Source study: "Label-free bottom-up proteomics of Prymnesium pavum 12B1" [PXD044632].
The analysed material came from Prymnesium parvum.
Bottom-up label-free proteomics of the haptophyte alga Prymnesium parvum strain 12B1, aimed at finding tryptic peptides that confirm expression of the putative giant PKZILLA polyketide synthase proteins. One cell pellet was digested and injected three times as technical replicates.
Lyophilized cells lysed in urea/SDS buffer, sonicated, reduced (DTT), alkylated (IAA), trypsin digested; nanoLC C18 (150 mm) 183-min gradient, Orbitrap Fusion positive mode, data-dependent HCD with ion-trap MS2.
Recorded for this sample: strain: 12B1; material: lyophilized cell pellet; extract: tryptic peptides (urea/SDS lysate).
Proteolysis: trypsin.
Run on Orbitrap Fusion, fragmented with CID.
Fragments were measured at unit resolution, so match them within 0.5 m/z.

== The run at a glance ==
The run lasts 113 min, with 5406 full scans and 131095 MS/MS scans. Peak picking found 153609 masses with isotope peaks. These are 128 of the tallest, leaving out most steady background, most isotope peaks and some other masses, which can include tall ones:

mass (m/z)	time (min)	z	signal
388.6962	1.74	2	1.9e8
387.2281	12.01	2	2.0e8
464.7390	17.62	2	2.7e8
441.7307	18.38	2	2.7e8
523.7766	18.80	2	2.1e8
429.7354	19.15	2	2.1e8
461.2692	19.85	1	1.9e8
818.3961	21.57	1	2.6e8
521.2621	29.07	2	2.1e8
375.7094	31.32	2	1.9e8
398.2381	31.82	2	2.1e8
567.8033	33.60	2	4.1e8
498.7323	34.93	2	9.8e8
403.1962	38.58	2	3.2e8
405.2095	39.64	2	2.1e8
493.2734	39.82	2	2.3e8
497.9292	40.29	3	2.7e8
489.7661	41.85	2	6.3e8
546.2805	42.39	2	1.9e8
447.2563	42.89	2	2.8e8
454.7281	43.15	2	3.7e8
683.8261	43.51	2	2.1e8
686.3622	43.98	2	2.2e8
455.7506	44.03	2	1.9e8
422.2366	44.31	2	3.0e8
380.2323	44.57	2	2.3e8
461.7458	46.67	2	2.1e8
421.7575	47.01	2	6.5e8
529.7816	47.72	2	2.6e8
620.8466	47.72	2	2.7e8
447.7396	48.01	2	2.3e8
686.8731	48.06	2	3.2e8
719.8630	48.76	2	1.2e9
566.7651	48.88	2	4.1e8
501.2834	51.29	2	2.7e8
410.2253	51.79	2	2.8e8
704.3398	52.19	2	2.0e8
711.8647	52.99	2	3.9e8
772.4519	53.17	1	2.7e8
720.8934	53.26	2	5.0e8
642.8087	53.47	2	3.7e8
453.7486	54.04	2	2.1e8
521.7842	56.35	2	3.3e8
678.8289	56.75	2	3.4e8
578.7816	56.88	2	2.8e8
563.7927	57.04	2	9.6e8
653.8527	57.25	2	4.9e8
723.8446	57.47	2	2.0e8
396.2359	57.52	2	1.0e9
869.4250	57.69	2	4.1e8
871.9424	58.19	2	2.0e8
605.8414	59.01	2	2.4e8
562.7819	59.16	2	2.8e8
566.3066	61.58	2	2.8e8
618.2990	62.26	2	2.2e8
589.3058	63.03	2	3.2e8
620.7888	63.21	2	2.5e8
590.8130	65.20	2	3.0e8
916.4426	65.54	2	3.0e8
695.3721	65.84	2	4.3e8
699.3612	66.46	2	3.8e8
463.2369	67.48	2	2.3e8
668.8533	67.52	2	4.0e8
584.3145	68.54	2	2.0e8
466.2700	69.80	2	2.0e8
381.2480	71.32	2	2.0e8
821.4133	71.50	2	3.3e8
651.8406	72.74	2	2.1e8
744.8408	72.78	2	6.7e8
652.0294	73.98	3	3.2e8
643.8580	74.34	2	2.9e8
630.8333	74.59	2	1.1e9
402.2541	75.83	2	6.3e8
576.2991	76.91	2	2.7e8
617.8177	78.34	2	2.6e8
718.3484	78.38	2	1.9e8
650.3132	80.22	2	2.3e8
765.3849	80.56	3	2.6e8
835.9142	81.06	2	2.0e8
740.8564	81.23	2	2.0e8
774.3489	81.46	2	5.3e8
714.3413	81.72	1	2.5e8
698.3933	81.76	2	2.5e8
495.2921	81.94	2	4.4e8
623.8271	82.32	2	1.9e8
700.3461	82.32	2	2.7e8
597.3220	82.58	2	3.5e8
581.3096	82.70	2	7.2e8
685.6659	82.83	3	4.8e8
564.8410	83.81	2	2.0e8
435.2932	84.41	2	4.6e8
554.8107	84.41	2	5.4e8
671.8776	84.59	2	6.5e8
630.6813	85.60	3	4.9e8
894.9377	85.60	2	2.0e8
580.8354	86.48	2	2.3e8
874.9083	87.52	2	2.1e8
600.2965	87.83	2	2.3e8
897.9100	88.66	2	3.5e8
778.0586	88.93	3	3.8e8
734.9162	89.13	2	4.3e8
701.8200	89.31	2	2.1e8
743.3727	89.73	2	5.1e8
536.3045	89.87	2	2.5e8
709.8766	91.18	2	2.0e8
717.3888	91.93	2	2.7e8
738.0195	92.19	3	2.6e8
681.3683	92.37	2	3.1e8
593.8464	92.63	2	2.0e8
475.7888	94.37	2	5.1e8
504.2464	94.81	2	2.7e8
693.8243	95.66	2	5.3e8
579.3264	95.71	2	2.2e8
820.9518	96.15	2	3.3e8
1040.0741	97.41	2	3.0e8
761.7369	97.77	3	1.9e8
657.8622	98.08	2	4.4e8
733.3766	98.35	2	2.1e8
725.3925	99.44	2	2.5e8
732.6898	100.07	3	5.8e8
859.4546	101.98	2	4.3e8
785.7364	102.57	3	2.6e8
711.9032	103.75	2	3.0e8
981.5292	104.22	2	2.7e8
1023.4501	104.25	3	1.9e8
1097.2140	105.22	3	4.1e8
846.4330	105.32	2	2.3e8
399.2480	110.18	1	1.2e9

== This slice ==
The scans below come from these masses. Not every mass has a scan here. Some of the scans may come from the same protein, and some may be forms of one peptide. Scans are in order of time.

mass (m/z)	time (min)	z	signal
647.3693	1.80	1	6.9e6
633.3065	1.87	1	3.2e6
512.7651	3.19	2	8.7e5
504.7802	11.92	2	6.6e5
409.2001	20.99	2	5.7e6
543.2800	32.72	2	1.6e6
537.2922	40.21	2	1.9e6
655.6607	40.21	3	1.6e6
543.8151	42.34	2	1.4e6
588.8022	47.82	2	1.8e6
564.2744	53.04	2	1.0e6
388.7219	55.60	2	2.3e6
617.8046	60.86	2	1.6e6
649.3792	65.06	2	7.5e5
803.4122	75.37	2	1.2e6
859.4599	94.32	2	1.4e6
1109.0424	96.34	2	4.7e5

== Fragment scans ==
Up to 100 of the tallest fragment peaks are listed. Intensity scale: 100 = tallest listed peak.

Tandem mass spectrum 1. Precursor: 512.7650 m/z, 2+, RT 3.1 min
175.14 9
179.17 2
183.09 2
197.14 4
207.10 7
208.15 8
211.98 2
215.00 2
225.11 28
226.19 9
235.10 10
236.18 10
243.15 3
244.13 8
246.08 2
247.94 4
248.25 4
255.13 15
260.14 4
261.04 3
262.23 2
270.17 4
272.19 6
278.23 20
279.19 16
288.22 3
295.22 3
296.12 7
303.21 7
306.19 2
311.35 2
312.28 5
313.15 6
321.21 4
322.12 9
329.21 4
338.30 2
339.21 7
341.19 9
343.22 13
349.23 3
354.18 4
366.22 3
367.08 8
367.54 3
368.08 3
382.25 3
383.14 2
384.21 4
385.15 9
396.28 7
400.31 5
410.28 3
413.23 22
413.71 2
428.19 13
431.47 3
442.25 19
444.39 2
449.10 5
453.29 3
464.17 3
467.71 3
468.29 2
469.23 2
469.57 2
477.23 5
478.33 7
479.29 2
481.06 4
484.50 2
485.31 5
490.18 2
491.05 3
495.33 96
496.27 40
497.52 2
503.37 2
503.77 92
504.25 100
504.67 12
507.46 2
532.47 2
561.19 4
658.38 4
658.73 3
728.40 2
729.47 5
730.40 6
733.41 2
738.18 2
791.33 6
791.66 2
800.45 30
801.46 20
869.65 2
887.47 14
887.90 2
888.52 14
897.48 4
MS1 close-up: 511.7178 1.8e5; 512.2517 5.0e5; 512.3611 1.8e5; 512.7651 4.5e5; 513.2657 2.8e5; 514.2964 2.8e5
Top hit: HSAAGNAQLR (0.95)
From: PKZILLA-2 giant polyketide synthase (PKZILLA-2, A0AB34JL72)
Marked peaks: y1 at 175.14; a2 at 197.14; b2-H2O at 207.10; b2 at 225.11; b3-H2O at 278.23; y2 at 288.22; b3 at 296.12; a4 at 339.21; b4-H2O at 349.23; b4 at 367.08; parent-H2O^2 at 504.25; y6 at 658.38; y7 at 729.47; y8 at 800.45; y9 at 887.47

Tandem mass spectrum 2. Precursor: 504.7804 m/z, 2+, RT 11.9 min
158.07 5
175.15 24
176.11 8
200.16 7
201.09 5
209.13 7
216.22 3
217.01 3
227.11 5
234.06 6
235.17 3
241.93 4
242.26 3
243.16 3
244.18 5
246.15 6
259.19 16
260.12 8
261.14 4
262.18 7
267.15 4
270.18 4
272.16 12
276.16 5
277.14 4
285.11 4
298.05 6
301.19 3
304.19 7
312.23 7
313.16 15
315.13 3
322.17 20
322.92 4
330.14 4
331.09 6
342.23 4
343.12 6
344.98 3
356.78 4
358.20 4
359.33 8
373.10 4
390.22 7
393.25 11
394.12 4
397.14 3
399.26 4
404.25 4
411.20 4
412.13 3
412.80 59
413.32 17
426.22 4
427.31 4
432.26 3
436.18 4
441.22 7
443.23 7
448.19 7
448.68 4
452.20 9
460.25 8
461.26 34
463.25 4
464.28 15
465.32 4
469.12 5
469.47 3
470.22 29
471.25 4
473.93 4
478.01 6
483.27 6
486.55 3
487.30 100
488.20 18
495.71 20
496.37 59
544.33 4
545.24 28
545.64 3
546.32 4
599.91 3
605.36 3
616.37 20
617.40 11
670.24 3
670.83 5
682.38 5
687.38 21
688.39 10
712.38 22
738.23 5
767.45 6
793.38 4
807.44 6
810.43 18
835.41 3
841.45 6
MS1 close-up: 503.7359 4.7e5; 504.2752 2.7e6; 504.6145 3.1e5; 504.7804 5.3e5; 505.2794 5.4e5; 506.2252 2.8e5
Top hit: LAHAAPVSSR (0.99)
From: PKZILLA-2 giant polyketide synthase (PKZILLA-2, A0AB34JL72)
Marked peaks: y1-NH3 at 158.07; y1 at 175.15; y2-H2O at 244.18; y2 at 262.18; b3-H2O at 304.19; b3 at 322.17; b4 at 393.25; y8^2 at 412.80; b5 at 464.28; b5+i at 465.32; parent-H2O^2 at 495.71; y5 at 545.24; y6 at 616.37; y7 at 687.38; y7+i at 688.39; y8-NH3 at 807.44

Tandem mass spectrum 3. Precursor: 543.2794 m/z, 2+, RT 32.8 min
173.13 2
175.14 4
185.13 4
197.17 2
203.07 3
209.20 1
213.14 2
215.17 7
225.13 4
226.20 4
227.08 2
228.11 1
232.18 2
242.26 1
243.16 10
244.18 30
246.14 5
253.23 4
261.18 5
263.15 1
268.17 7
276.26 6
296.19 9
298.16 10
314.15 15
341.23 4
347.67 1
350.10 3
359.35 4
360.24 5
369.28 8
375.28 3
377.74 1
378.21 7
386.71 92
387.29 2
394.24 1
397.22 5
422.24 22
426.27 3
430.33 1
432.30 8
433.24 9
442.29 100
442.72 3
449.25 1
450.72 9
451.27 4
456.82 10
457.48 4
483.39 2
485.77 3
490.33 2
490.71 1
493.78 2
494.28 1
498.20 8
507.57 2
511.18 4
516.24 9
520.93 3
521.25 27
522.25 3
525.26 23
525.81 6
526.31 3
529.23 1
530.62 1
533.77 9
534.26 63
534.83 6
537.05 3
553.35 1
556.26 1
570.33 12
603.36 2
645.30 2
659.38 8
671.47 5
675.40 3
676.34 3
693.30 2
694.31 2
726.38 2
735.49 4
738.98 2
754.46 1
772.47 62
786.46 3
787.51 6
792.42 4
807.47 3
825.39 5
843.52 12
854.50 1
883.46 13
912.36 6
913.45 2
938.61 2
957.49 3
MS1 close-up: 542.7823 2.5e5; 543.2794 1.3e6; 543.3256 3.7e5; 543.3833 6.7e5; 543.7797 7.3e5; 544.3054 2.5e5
Top hit: ELAPENGVTR (0.99)
From: PKZILLA-2 giant polyketide synthase (PKZILLA-2, A0AB34JL72)
Marked peaks: y1 at 175.14; a2 at 215.17; b2-H2O at 225.13; b2 at 243.16; y2 at 276.26; b3-H2O at 296.19; b3 at 314.15; y3 at 375.28; y7^2 at 386.71; y8^2 at 422.24; y4 at 432.30; parent-H2O^2 at 534.26; y6 at 675.40; b7-H2O at 693.30; b7-NH3 at 694.31; y7 at 772.47; b8-H2O at 792.42; y8-H2O at 825.39; y8 at 843.52; a9 at 883.46

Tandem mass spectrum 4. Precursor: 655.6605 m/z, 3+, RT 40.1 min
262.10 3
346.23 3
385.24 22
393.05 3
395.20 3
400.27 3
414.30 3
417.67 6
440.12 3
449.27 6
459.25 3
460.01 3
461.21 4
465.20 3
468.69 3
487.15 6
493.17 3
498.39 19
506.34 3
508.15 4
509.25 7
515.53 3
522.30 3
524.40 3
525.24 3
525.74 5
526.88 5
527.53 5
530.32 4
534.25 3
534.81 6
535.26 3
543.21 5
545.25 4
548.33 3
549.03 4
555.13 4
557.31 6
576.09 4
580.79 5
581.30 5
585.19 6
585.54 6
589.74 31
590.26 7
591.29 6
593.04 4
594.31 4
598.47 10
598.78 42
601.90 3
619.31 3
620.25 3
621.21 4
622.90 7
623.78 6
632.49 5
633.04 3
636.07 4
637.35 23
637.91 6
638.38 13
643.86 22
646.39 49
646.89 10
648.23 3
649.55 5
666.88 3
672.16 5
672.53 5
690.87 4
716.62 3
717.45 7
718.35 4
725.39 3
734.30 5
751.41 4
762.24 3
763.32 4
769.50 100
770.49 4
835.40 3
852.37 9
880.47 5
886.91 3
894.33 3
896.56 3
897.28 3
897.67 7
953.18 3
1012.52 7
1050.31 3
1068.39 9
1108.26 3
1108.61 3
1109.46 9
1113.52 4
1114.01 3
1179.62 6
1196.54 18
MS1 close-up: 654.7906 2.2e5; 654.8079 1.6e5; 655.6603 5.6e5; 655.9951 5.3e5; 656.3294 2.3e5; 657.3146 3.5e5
Top hit: QAAHSGTAQTDQPSSPLLR (0.90)
From: PKZILLA-2 giant polyketide synthase (PKZILLA-2, A0AB34JL72)
Marked peaks: y7^2 at 385.24; y4 at 498.39; b6-H2O at 534.25; y10^2 at 557.31; b12-H2O^2 or y17^3 at 589.74; b12^2 at 598.78; y7-H2O at 751.41; y7 at 769.50; y7+i at 770.49; b9 at 852.37; y9 at 1012.52; b11 at 1068.39; y10 at 1113.52; b12 at 1196.54

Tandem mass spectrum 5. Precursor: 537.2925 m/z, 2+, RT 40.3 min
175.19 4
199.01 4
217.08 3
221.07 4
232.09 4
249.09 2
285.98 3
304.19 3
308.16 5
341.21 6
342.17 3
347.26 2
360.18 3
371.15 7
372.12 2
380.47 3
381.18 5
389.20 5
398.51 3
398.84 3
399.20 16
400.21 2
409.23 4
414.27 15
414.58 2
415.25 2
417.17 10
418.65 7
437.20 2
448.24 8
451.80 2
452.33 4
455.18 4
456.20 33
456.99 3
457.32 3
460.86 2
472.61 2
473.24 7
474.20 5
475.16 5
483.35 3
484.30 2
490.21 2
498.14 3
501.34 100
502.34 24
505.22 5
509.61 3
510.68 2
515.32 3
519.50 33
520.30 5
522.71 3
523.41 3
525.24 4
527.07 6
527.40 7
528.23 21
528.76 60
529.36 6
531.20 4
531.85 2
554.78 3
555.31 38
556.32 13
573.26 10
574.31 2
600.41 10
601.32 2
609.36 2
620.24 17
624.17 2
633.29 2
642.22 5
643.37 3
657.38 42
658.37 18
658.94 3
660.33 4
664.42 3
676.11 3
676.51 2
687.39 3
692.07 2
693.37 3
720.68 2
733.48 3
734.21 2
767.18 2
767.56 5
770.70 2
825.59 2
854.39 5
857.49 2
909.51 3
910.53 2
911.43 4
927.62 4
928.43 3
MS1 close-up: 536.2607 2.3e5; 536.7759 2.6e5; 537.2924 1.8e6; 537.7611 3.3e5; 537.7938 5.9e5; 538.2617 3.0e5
Top hit: ESSLGVSPAVK (0.99)
From: PKZILLA-2 giant polyketide synthase (PKZILLA-2, A0AB34JL72)
Marked peaks: b2 at 217.08; b3 at 304.19; a4 at 389.20; b4-H2O at 399.20; b4-H2O+i at 400.21; y4 at 414.27; b4 at 417.17; b5-H2O at 456.20; y5 at 501.34; y5+i at 502.34; parent-H2O^2 at 528.76; b6-H2O at 555.31; b6-H2O+i at 556.32; b6 at 573.26; b6+i at 574.31; y6 at 600.41; y6+i at 601.32; y7 at 657.38; y7+i at 658.37; b7 at 660.33; y9 at 857.49; b10-H2O at 909.51

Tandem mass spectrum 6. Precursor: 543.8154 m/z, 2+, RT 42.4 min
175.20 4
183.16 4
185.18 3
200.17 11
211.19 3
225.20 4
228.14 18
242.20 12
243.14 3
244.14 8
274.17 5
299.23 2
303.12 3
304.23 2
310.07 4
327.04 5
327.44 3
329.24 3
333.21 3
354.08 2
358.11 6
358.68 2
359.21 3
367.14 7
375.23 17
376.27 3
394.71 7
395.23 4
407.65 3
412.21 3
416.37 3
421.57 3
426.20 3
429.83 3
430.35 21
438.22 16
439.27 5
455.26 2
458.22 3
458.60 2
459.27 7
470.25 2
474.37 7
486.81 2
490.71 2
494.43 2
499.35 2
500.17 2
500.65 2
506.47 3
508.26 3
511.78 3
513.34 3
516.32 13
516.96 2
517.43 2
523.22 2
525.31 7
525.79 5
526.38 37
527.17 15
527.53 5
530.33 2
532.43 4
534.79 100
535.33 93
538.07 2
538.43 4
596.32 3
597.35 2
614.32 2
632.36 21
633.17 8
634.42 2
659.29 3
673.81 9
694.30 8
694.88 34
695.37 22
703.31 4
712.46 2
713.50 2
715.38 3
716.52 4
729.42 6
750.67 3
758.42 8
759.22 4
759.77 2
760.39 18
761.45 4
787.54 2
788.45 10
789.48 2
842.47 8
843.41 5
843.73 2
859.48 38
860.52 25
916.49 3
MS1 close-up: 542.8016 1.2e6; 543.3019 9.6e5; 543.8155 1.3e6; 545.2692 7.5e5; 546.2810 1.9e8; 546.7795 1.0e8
Top hit: QVVGASAVTVR (0.95)
From: PKZILLA-2 giant polyketide synthase (PKZILLA-2, A0AB34JL72)
Marked peaks: y1 at 175.20; a2 at 200.17; b2-NH3 at 211.19; b2 at 228.14; y2 at 274.17; a3 at 299.23; b4-NH3 at 367.14; y3 at 375.23; y3+i at 376.27; y9^2 at 430.35; b5-NH3 at 438.22; b5-NH3+i at 439.27; b5 at 455.26; y4 at 474.37; parent-H2O^2 at 534.79; b7-NH3 at 596.32; y6-H2O at 614.32; y6 at 632.36; y6+i at 633.17; b8-H2O at 694.30; b8-NH3 at 695.37; y7 at 703.31; b8 at 712.46; y8 at 760.39; y8+i at 761.45; y9-NH3 at 842.47; y9-NH3+i at 843.41; y9 at 859.48; y9+i at 860.52

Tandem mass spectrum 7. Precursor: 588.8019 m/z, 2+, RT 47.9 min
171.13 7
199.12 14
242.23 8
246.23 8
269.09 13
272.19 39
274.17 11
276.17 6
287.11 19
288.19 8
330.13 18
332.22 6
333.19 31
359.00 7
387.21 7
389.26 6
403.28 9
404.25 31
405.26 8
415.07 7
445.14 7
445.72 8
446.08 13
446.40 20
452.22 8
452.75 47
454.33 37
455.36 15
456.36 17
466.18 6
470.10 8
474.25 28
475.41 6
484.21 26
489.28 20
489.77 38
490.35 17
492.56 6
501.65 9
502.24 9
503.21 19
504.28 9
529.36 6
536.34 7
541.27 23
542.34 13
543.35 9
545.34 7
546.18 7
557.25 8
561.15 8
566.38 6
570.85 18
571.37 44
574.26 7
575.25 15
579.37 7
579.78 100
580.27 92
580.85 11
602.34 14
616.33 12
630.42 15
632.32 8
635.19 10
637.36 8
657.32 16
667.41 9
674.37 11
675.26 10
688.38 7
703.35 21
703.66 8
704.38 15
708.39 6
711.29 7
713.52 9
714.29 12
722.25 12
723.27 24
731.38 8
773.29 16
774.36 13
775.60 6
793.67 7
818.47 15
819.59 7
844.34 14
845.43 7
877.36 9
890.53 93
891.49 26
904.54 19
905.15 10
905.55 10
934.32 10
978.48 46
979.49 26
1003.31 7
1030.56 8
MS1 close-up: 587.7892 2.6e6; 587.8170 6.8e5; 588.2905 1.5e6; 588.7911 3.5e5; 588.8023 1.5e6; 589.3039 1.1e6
Top hit: AMEAATGVGTIR (0.99)
From: PKZILLA-2 giant polyketide synthase (PKZILLA-2, A0AB34JL72)
Marked peaks: b3 at 332.22; y3 at 389.26; b4 at 403.28; y4 at 446.40; b5-H2O at 456.36; b5 at 474.25; b5+i at 475.41; y5 at 545.34; b6-H2O at 557.25; b6 at 575.25; parent-H2O^2 at 579.78; y6 at 602.34; b7 at 632.32; y7 at 703.35; b8 at 731.38

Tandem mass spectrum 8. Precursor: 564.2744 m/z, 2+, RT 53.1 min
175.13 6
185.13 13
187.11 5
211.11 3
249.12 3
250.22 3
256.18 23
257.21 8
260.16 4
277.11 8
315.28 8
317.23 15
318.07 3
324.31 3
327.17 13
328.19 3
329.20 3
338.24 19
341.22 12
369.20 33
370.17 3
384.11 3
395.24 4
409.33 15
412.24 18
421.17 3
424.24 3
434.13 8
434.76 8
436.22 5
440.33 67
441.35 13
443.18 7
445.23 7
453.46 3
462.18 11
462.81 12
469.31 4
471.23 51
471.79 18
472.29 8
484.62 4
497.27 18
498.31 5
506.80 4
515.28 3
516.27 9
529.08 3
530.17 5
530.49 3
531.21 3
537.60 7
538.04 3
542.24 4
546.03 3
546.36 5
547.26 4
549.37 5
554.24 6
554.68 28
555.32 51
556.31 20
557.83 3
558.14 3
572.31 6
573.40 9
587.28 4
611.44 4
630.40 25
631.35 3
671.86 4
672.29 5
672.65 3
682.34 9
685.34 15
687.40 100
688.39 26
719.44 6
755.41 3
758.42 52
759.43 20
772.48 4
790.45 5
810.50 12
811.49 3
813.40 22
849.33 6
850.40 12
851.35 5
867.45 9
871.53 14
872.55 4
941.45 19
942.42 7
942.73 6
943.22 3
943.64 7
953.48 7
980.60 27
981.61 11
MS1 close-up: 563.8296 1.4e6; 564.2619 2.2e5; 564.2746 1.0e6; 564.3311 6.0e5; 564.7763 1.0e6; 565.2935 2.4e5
Top hit: SVQQEFAYR (0.99)
From: PKZILLA-2 giant polyketide synthase (PKZILLA-2, A0AB34JL72)
Marked peaks: y1 at 175.13; b2 at 187.11; b3 at 315.28; y2 at 338.24; y3 at 409.33; b4 at 443.18; y7^2 at 471.23; b5-H2O at 554.24; parent-H2O^2 at 555.32; y4 at 556.31; b5 at 572.31; y5 at 685.34; b6 at 719.44; b7-H2O at 772.48; b7 at 790.45; y6 at 813.40; y7 at 941.45; y7+i at 942.42; b8 at 953.48

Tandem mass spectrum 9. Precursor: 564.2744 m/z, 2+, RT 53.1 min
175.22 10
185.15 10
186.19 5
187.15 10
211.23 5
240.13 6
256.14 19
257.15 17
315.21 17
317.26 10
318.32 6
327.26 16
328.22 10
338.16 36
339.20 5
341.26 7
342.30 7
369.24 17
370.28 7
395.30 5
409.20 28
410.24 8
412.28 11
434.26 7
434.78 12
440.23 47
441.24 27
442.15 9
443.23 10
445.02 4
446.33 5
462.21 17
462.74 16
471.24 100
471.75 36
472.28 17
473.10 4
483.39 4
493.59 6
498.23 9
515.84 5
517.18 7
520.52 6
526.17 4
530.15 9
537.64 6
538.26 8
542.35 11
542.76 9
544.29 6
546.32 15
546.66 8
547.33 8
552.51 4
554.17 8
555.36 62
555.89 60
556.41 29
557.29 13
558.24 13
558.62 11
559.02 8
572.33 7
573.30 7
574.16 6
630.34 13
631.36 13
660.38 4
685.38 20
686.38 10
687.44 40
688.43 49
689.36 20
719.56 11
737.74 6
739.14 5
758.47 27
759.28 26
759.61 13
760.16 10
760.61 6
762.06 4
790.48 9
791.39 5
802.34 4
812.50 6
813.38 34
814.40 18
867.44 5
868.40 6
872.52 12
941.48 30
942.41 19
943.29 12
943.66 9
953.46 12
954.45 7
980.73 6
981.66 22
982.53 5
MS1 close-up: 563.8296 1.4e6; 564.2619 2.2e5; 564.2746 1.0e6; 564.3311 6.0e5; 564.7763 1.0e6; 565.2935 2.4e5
Same precursor as scan 8 and at about the same time. Recurring here: scan 8's b8, y1, y2, y3, y5, y6, y7 and y7^2.
Top hit: SVQQEFAYR (0.99)
From: PKZILLA-2 giant polyketide synthase (PKZILLA-2, A0AB34JL72)
Marked peaks: y1 at 175.22; b2 at 187.15; b3 at 315.21; y2 at 338.16; y3 at 409.20; y3+i at 410.24; b4 at 443.23; y7^2 at 471.24; y4-H2O at 538.26; a5 at 544.29; b5-H2O at 554.17; parent-H2O^2 at 555.36; b5 at 572.33; y5 at 685.38; y5+i at 686.38; b7 at 790.48; b7+i at 791.39; y6 at 813.38; y6+i at 814.40; y7 at 941.48; y7+i at 942.41; b8 at 953.46; b8+i at 954.45

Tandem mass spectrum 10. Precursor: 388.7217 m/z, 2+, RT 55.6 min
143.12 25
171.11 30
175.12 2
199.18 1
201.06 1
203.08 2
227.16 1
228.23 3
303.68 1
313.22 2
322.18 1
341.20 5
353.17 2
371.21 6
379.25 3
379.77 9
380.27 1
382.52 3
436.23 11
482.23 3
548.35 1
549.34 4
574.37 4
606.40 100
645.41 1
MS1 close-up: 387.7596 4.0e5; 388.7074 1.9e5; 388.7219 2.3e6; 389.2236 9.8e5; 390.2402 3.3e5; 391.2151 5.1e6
Top hit: AVGLNFR (0.99)
From: PKZILLA-2 giant polyketide synthase (PKZILLA-2, A0AB34JL72)
Marked peaks: a2 at 143.12; b2 at 171.11; y1 at 175.12; b3 at 228.23; a4 at 313.22; y2 at 322.18; b4 at 341.20; y6^2 at 353.17; parent-H2O^2 at 379.77; y3 at 436.23; y4 at 549.34; a6 at 574.37; y5 at 606.40

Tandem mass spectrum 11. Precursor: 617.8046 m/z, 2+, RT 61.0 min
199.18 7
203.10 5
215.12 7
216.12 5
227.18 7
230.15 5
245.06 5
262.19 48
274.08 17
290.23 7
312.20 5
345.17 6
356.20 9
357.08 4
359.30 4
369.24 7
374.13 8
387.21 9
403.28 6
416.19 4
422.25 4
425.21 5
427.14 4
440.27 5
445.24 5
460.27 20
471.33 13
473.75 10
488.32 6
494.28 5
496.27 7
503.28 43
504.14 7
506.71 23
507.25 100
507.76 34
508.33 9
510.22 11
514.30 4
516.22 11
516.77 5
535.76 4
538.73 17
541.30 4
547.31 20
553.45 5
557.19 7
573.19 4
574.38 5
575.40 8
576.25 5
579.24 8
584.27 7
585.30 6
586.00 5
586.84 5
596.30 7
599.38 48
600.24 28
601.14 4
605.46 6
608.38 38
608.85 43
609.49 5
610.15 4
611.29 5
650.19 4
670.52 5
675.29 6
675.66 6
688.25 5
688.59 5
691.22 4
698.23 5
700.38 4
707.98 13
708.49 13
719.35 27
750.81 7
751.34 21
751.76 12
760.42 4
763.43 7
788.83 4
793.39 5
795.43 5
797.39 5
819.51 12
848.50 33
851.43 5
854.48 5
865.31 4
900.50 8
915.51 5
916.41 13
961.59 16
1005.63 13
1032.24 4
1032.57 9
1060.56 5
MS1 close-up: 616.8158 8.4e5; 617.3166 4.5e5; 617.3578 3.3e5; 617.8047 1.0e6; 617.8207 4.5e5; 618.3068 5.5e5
Top hit: MAALETASGLDR (0.99)
From: PKZILLA-2 giant polyketide synthase (PKZILLA-2, A0AB34JL72)
Marked peaks: b2 at 203.10; b3 at 274.08; y2 at 290.23; a4 at 359.30; b4-H2O at 369.24; b4 at 387.21; y3 at 403.28; y4 at 460.27; a5 at 488.32; y10-H2O^2 at 507.76; b5 at 516.22; y5 at 547.31; b6-H2O at 599.38; parent-H2O^2 at 608.85; y7 at 719.35; y8 at 848.50; y9 at 961.59; y10 at 1032.57; b11 at 1060.56

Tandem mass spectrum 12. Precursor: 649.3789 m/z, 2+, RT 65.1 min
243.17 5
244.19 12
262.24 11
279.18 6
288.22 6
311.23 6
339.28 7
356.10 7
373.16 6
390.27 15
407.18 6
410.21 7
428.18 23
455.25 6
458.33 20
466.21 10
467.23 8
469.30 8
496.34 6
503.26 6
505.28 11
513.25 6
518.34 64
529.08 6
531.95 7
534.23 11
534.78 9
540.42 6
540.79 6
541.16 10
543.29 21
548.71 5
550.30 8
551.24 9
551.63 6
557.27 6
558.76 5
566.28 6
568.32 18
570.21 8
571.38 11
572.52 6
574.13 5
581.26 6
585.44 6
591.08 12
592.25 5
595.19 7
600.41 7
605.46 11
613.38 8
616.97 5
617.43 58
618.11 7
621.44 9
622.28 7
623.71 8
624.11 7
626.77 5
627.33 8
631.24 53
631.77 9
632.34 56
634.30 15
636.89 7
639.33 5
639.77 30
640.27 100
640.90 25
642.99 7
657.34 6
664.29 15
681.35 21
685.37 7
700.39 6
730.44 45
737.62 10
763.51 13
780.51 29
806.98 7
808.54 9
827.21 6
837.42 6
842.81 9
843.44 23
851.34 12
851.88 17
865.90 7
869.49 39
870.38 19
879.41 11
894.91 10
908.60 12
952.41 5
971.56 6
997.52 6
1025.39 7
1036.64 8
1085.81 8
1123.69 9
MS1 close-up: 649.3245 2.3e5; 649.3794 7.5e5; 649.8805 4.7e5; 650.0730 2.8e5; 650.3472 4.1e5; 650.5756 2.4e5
Top hit: VLNQLLVQQSR (0.99)
From: PKZILLA-2 giant polyketide synthase (PKZILLA-2, A0AB34JL72)
Marked peaks: y2-H2O at 244.19; y2 at 262.24; y3-NH3 at 373.16; y3 at 390.27; b4 at 455.25; y4 at 518.34; y9^2 at 543.29; b5-H2O at 550.30; b5-NH3 at 551.24; b5 at 568.32; y5 at 617.43; parent-H2O^2 at 640.27; b6 at 681.35; y6 at 730.44; b7-NH3 at 763.51; b7 at 780.51; y7 at 843.44; b8 at 908.60; y8 at 971.56; b9 at 1036.64; b10 at 1123.69

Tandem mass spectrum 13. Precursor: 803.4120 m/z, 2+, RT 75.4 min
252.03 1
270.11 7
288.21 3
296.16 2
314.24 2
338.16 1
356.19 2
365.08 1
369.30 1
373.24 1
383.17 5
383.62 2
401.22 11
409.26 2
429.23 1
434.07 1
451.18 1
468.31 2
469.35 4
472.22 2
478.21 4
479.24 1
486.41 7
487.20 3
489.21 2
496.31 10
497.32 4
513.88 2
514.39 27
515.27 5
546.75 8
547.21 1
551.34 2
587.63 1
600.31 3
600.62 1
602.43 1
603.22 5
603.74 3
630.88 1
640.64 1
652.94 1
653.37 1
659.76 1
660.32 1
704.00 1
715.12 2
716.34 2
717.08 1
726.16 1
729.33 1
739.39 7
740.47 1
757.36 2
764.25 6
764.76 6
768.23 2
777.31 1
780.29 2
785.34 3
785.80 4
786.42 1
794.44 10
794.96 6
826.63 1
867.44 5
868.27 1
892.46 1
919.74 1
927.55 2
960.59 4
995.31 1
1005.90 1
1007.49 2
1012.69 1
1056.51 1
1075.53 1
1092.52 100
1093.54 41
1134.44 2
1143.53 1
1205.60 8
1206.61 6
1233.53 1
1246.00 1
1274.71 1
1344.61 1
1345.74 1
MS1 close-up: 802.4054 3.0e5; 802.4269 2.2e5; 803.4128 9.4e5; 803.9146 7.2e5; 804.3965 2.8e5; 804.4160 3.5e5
Top hit: SSLLLPGASTQSMASR (0.99)
From: PKZILLA-2 giant polyketide synthase (PKZILLA-2, A0AB34JL72)
Marked peaks: b3-H2O at 270.11; b3 at 288.21; b4-H2O at 383.17; b4 at 401.22; a5 at 486.41; b5-H2O at 496.31; b5 at 514.39; b5+i at 515.27; y11^2 at 546.75; y5 at 551.34; y12^2 at 603.22; b8 at 739.39; b8+i at 740.47; y7 at 780.29; parent-H2O^2 at 794.44; y8 at 867.44; y8+i at 868.27; y11 at 1092.52; y11+i at 1093.54; y12 at 1205.60; y12+i at 1206.61

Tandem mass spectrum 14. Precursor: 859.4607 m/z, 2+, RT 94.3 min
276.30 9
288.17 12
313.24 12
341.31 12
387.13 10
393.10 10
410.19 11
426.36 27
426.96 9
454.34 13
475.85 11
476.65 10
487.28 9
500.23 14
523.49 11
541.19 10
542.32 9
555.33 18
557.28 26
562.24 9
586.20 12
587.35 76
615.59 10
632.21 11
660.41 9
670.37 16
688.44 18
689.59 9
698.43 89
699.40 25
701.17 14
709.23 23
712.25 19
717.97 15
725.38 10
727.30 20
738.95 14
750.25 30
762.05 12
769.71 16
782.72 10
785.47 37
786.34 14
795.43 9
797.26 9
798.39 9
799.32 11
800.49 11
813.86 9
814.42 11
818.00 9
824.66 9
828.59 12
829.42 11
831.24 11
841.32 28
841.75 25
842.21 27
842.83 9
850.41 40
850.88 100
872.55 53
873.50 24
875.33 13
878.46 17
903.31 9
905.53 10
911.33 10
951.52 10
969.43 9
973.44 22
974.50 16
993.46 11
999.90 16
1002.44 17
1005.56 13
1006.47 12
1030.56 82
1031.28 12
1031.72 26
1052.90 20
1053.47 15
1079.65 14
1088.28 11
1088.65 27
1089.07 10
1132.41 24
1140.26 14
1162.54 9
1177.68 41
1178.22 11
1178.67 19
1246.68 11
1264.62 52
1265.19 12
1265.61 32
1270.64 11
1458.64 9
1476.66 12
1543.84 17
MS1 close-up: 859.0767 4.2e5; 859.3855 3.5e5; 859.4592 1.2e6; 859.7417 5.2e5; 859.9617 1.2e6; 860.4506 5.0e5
Top hit: LGLGLSFGTSSPNAQLR (0.99)
From: PKZILLA-2 giant polyketide synthase (PKZILLA-2, A0AB34JL72)
Marked peaks: y2 at 288.17; a4 at 313.24; b4 at 341.31; a5 at 426.36; b5 at 454.34; y4 at 487.28; a7 at 660.41; b7-H2O at 670.37; b7 at 688.44; b7+i at 689.59; y6 at 698.43; y6+i at 699.40; y14^2 at 717.97; y7 at 785.47; y7+i at 786.34; parent-H2O^2 at 850.88; y8 at 872.55; y8+i at 873.50; y9 at 973.44; y9+i at 974.50; y10 at 1030.56; y11 at 1177.68; y12-H2O at 1246.68; y12 at 1264.62; b16 at 1543.84

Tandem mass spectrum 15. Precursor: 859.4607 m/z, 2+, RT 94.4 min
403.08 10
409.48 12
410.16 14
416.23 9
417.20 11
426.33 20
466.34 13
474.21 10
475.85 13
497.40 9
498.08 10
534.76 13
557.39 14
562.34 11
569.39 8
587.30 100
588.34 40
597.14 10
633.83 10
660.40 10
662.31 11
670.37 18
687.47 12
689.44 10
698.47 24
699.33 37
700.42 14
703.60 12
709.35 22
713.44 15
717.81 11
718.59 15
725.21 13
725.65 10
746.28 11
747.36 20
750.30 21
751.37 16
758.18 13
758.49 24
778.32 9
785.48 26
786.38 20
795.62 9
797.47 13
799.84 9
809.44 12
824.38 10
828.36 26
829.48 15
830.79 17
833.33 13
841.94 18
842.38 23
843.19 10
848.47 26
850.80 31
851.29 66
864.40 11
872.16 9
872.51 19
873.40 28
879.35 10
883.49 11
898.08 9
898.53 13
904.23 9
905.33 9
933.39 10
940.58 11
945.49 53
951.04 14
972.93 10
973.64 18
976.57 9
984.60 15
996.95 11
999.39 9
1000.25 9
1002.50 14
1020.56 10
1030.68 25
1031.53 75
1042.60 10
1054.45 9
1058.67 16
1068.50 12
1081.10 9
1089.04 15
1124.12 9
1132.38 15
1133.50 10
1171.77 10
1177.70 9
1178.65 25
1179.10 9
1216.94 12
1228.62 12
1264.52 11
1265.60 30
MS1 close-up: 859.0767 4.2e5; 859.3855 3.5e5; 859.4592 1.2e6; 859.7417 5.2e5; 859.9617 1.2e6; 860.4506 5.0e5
Same precursor as scan 14 and at about the same time. Recurring here: scan 14's y6, y7, y8, y9, y10 and y11.
Top hit: LGLGLSFGTSSPNAQLR (0.90)
From: PKZILLA-2 giant polyketide synthase (PKZILLA-2, A0AB34JL72)
Marked peaks: y3 at 416.23; a5 at 426.33; b7-H2O at 670.37; y6 at 698.47; y7 at 785.48; parent-H2O^2 at 850.80; y8 at 872.51; y9 at 973.64; b11 at 1020.56; y10 at 1030.68; y11 at 1177.70

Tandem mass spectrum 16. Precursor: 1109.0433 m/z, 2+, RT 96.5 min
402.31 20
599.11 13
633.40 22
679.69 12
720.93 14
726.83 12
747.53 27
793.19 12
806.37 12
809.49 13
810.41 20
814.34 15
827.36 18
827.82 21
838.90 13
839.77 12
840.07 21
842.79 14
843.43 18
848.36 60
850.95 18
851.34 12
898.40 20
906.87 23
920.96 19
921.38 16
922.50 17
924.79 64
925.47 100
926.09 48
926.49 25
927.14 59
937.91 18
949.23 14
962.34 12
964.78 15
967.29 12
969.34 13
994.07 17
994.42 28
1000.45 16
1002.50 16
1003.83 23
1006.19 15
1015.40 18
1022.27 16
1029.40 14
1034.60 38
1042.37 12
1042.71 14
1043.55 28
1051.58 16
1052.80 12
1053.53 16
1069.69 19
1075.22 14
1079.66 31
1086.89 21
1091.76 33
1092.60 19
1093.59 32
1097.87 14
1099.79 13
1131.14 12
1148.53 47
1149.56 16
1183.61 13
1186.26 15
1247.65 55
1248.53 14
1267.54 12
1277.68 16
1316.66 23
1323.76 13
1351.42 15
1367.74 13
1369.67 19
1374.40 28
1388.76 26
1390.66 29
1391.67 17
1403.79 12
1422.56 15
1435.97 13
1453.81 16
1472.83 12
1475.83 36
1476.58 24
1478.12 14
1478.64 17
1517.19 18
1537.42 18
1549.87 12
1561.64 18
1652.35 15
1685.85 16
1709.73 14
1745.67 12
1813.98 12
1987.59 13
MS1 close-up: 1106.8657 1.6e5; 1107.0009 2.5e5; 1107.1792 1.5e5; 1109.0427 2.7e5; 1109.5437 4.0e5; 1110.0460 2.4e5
Top hit: SGILENNVLENSVTNC[+57.0215]AGGLR (0.90)
From: PKZILLA-2 giant polyketide synthase (PKZILLA-2, A0AB34JL72)
Marked peaks: y4 at 402.31; y6 at 633.40; y7 at 747.53; b8-H2O at 809.49; b8-NH3 at 810.41; b8 at 827.36; y8 at 848.36; b9-H2O at 922.50; y10 at 1034.60; b10-H2O at 1051.58; b10 at 1069.69; y11 at 1148.53; y11+i at 1149.56; b11 at 1183.61; y12 at 1277.68; b13 at 1369.67; y13 at 1390.66; y13+i at 1391.67; b14-NH3 at 1453.81

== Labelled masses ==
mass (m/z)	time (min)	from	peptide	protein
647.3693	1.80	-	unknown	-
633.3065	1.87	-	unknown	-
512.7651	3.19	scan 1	HSAAGNAQLR	PKZILLA-2
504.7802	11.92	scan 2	LAHAAPVSSR	PKZILLA-2
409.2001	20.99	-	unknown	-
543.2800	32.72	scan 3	ELAPENGVTR	PKZILLA-2
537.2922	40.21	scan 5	ESSLGVSPAVK	PKZILLA-2
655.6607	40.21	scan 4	QAAHSGTAQTDQPSSPLLR	PKZILLA-2
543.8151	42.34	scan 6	QVVGASAVTVR	PKZILLA-2
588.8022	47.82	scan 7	AMEAATGVGTIR	PKZILLA-2
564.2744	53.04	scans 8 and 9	SVQQEFAYR	PKZILLA-2
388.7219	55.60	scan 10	AVGLNFR	PKZILLA-2
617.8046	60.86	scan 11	MAALETASGLDR	PKZILLA-2
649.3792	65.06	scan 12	VLNQLLVQQSR	PKZILLA-2
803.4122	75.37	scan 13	SSLLLPGASTQSMASR	PKZILLA-2
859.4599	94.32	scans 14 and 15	LGLGLSFGTSSPNAQLR	PKZILLA-2
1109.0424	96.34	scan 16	SGILENNVLENSVTNC[+57.0215]AGGLR	PKZILLA-2

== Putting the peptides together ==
- Scans 1, 2, 3, 4, 5, 6, 7, 8, 9, 10, 11, 12, 13, 14, 15 and 16: 14 peptides of PKZILLA-2 giant polyketide synthase (PKZILLA-2, A0AB34JL72). These scans cover residues 527-533, 2231-2242, 3608-3626, 4079-4099, 4280-4290, 4734-4743, 5142-5151, 8227-8247, 9079-9090, 13429-13439, 14788-14803, 15133-15149 and 15208-15216 of its 30685 residues.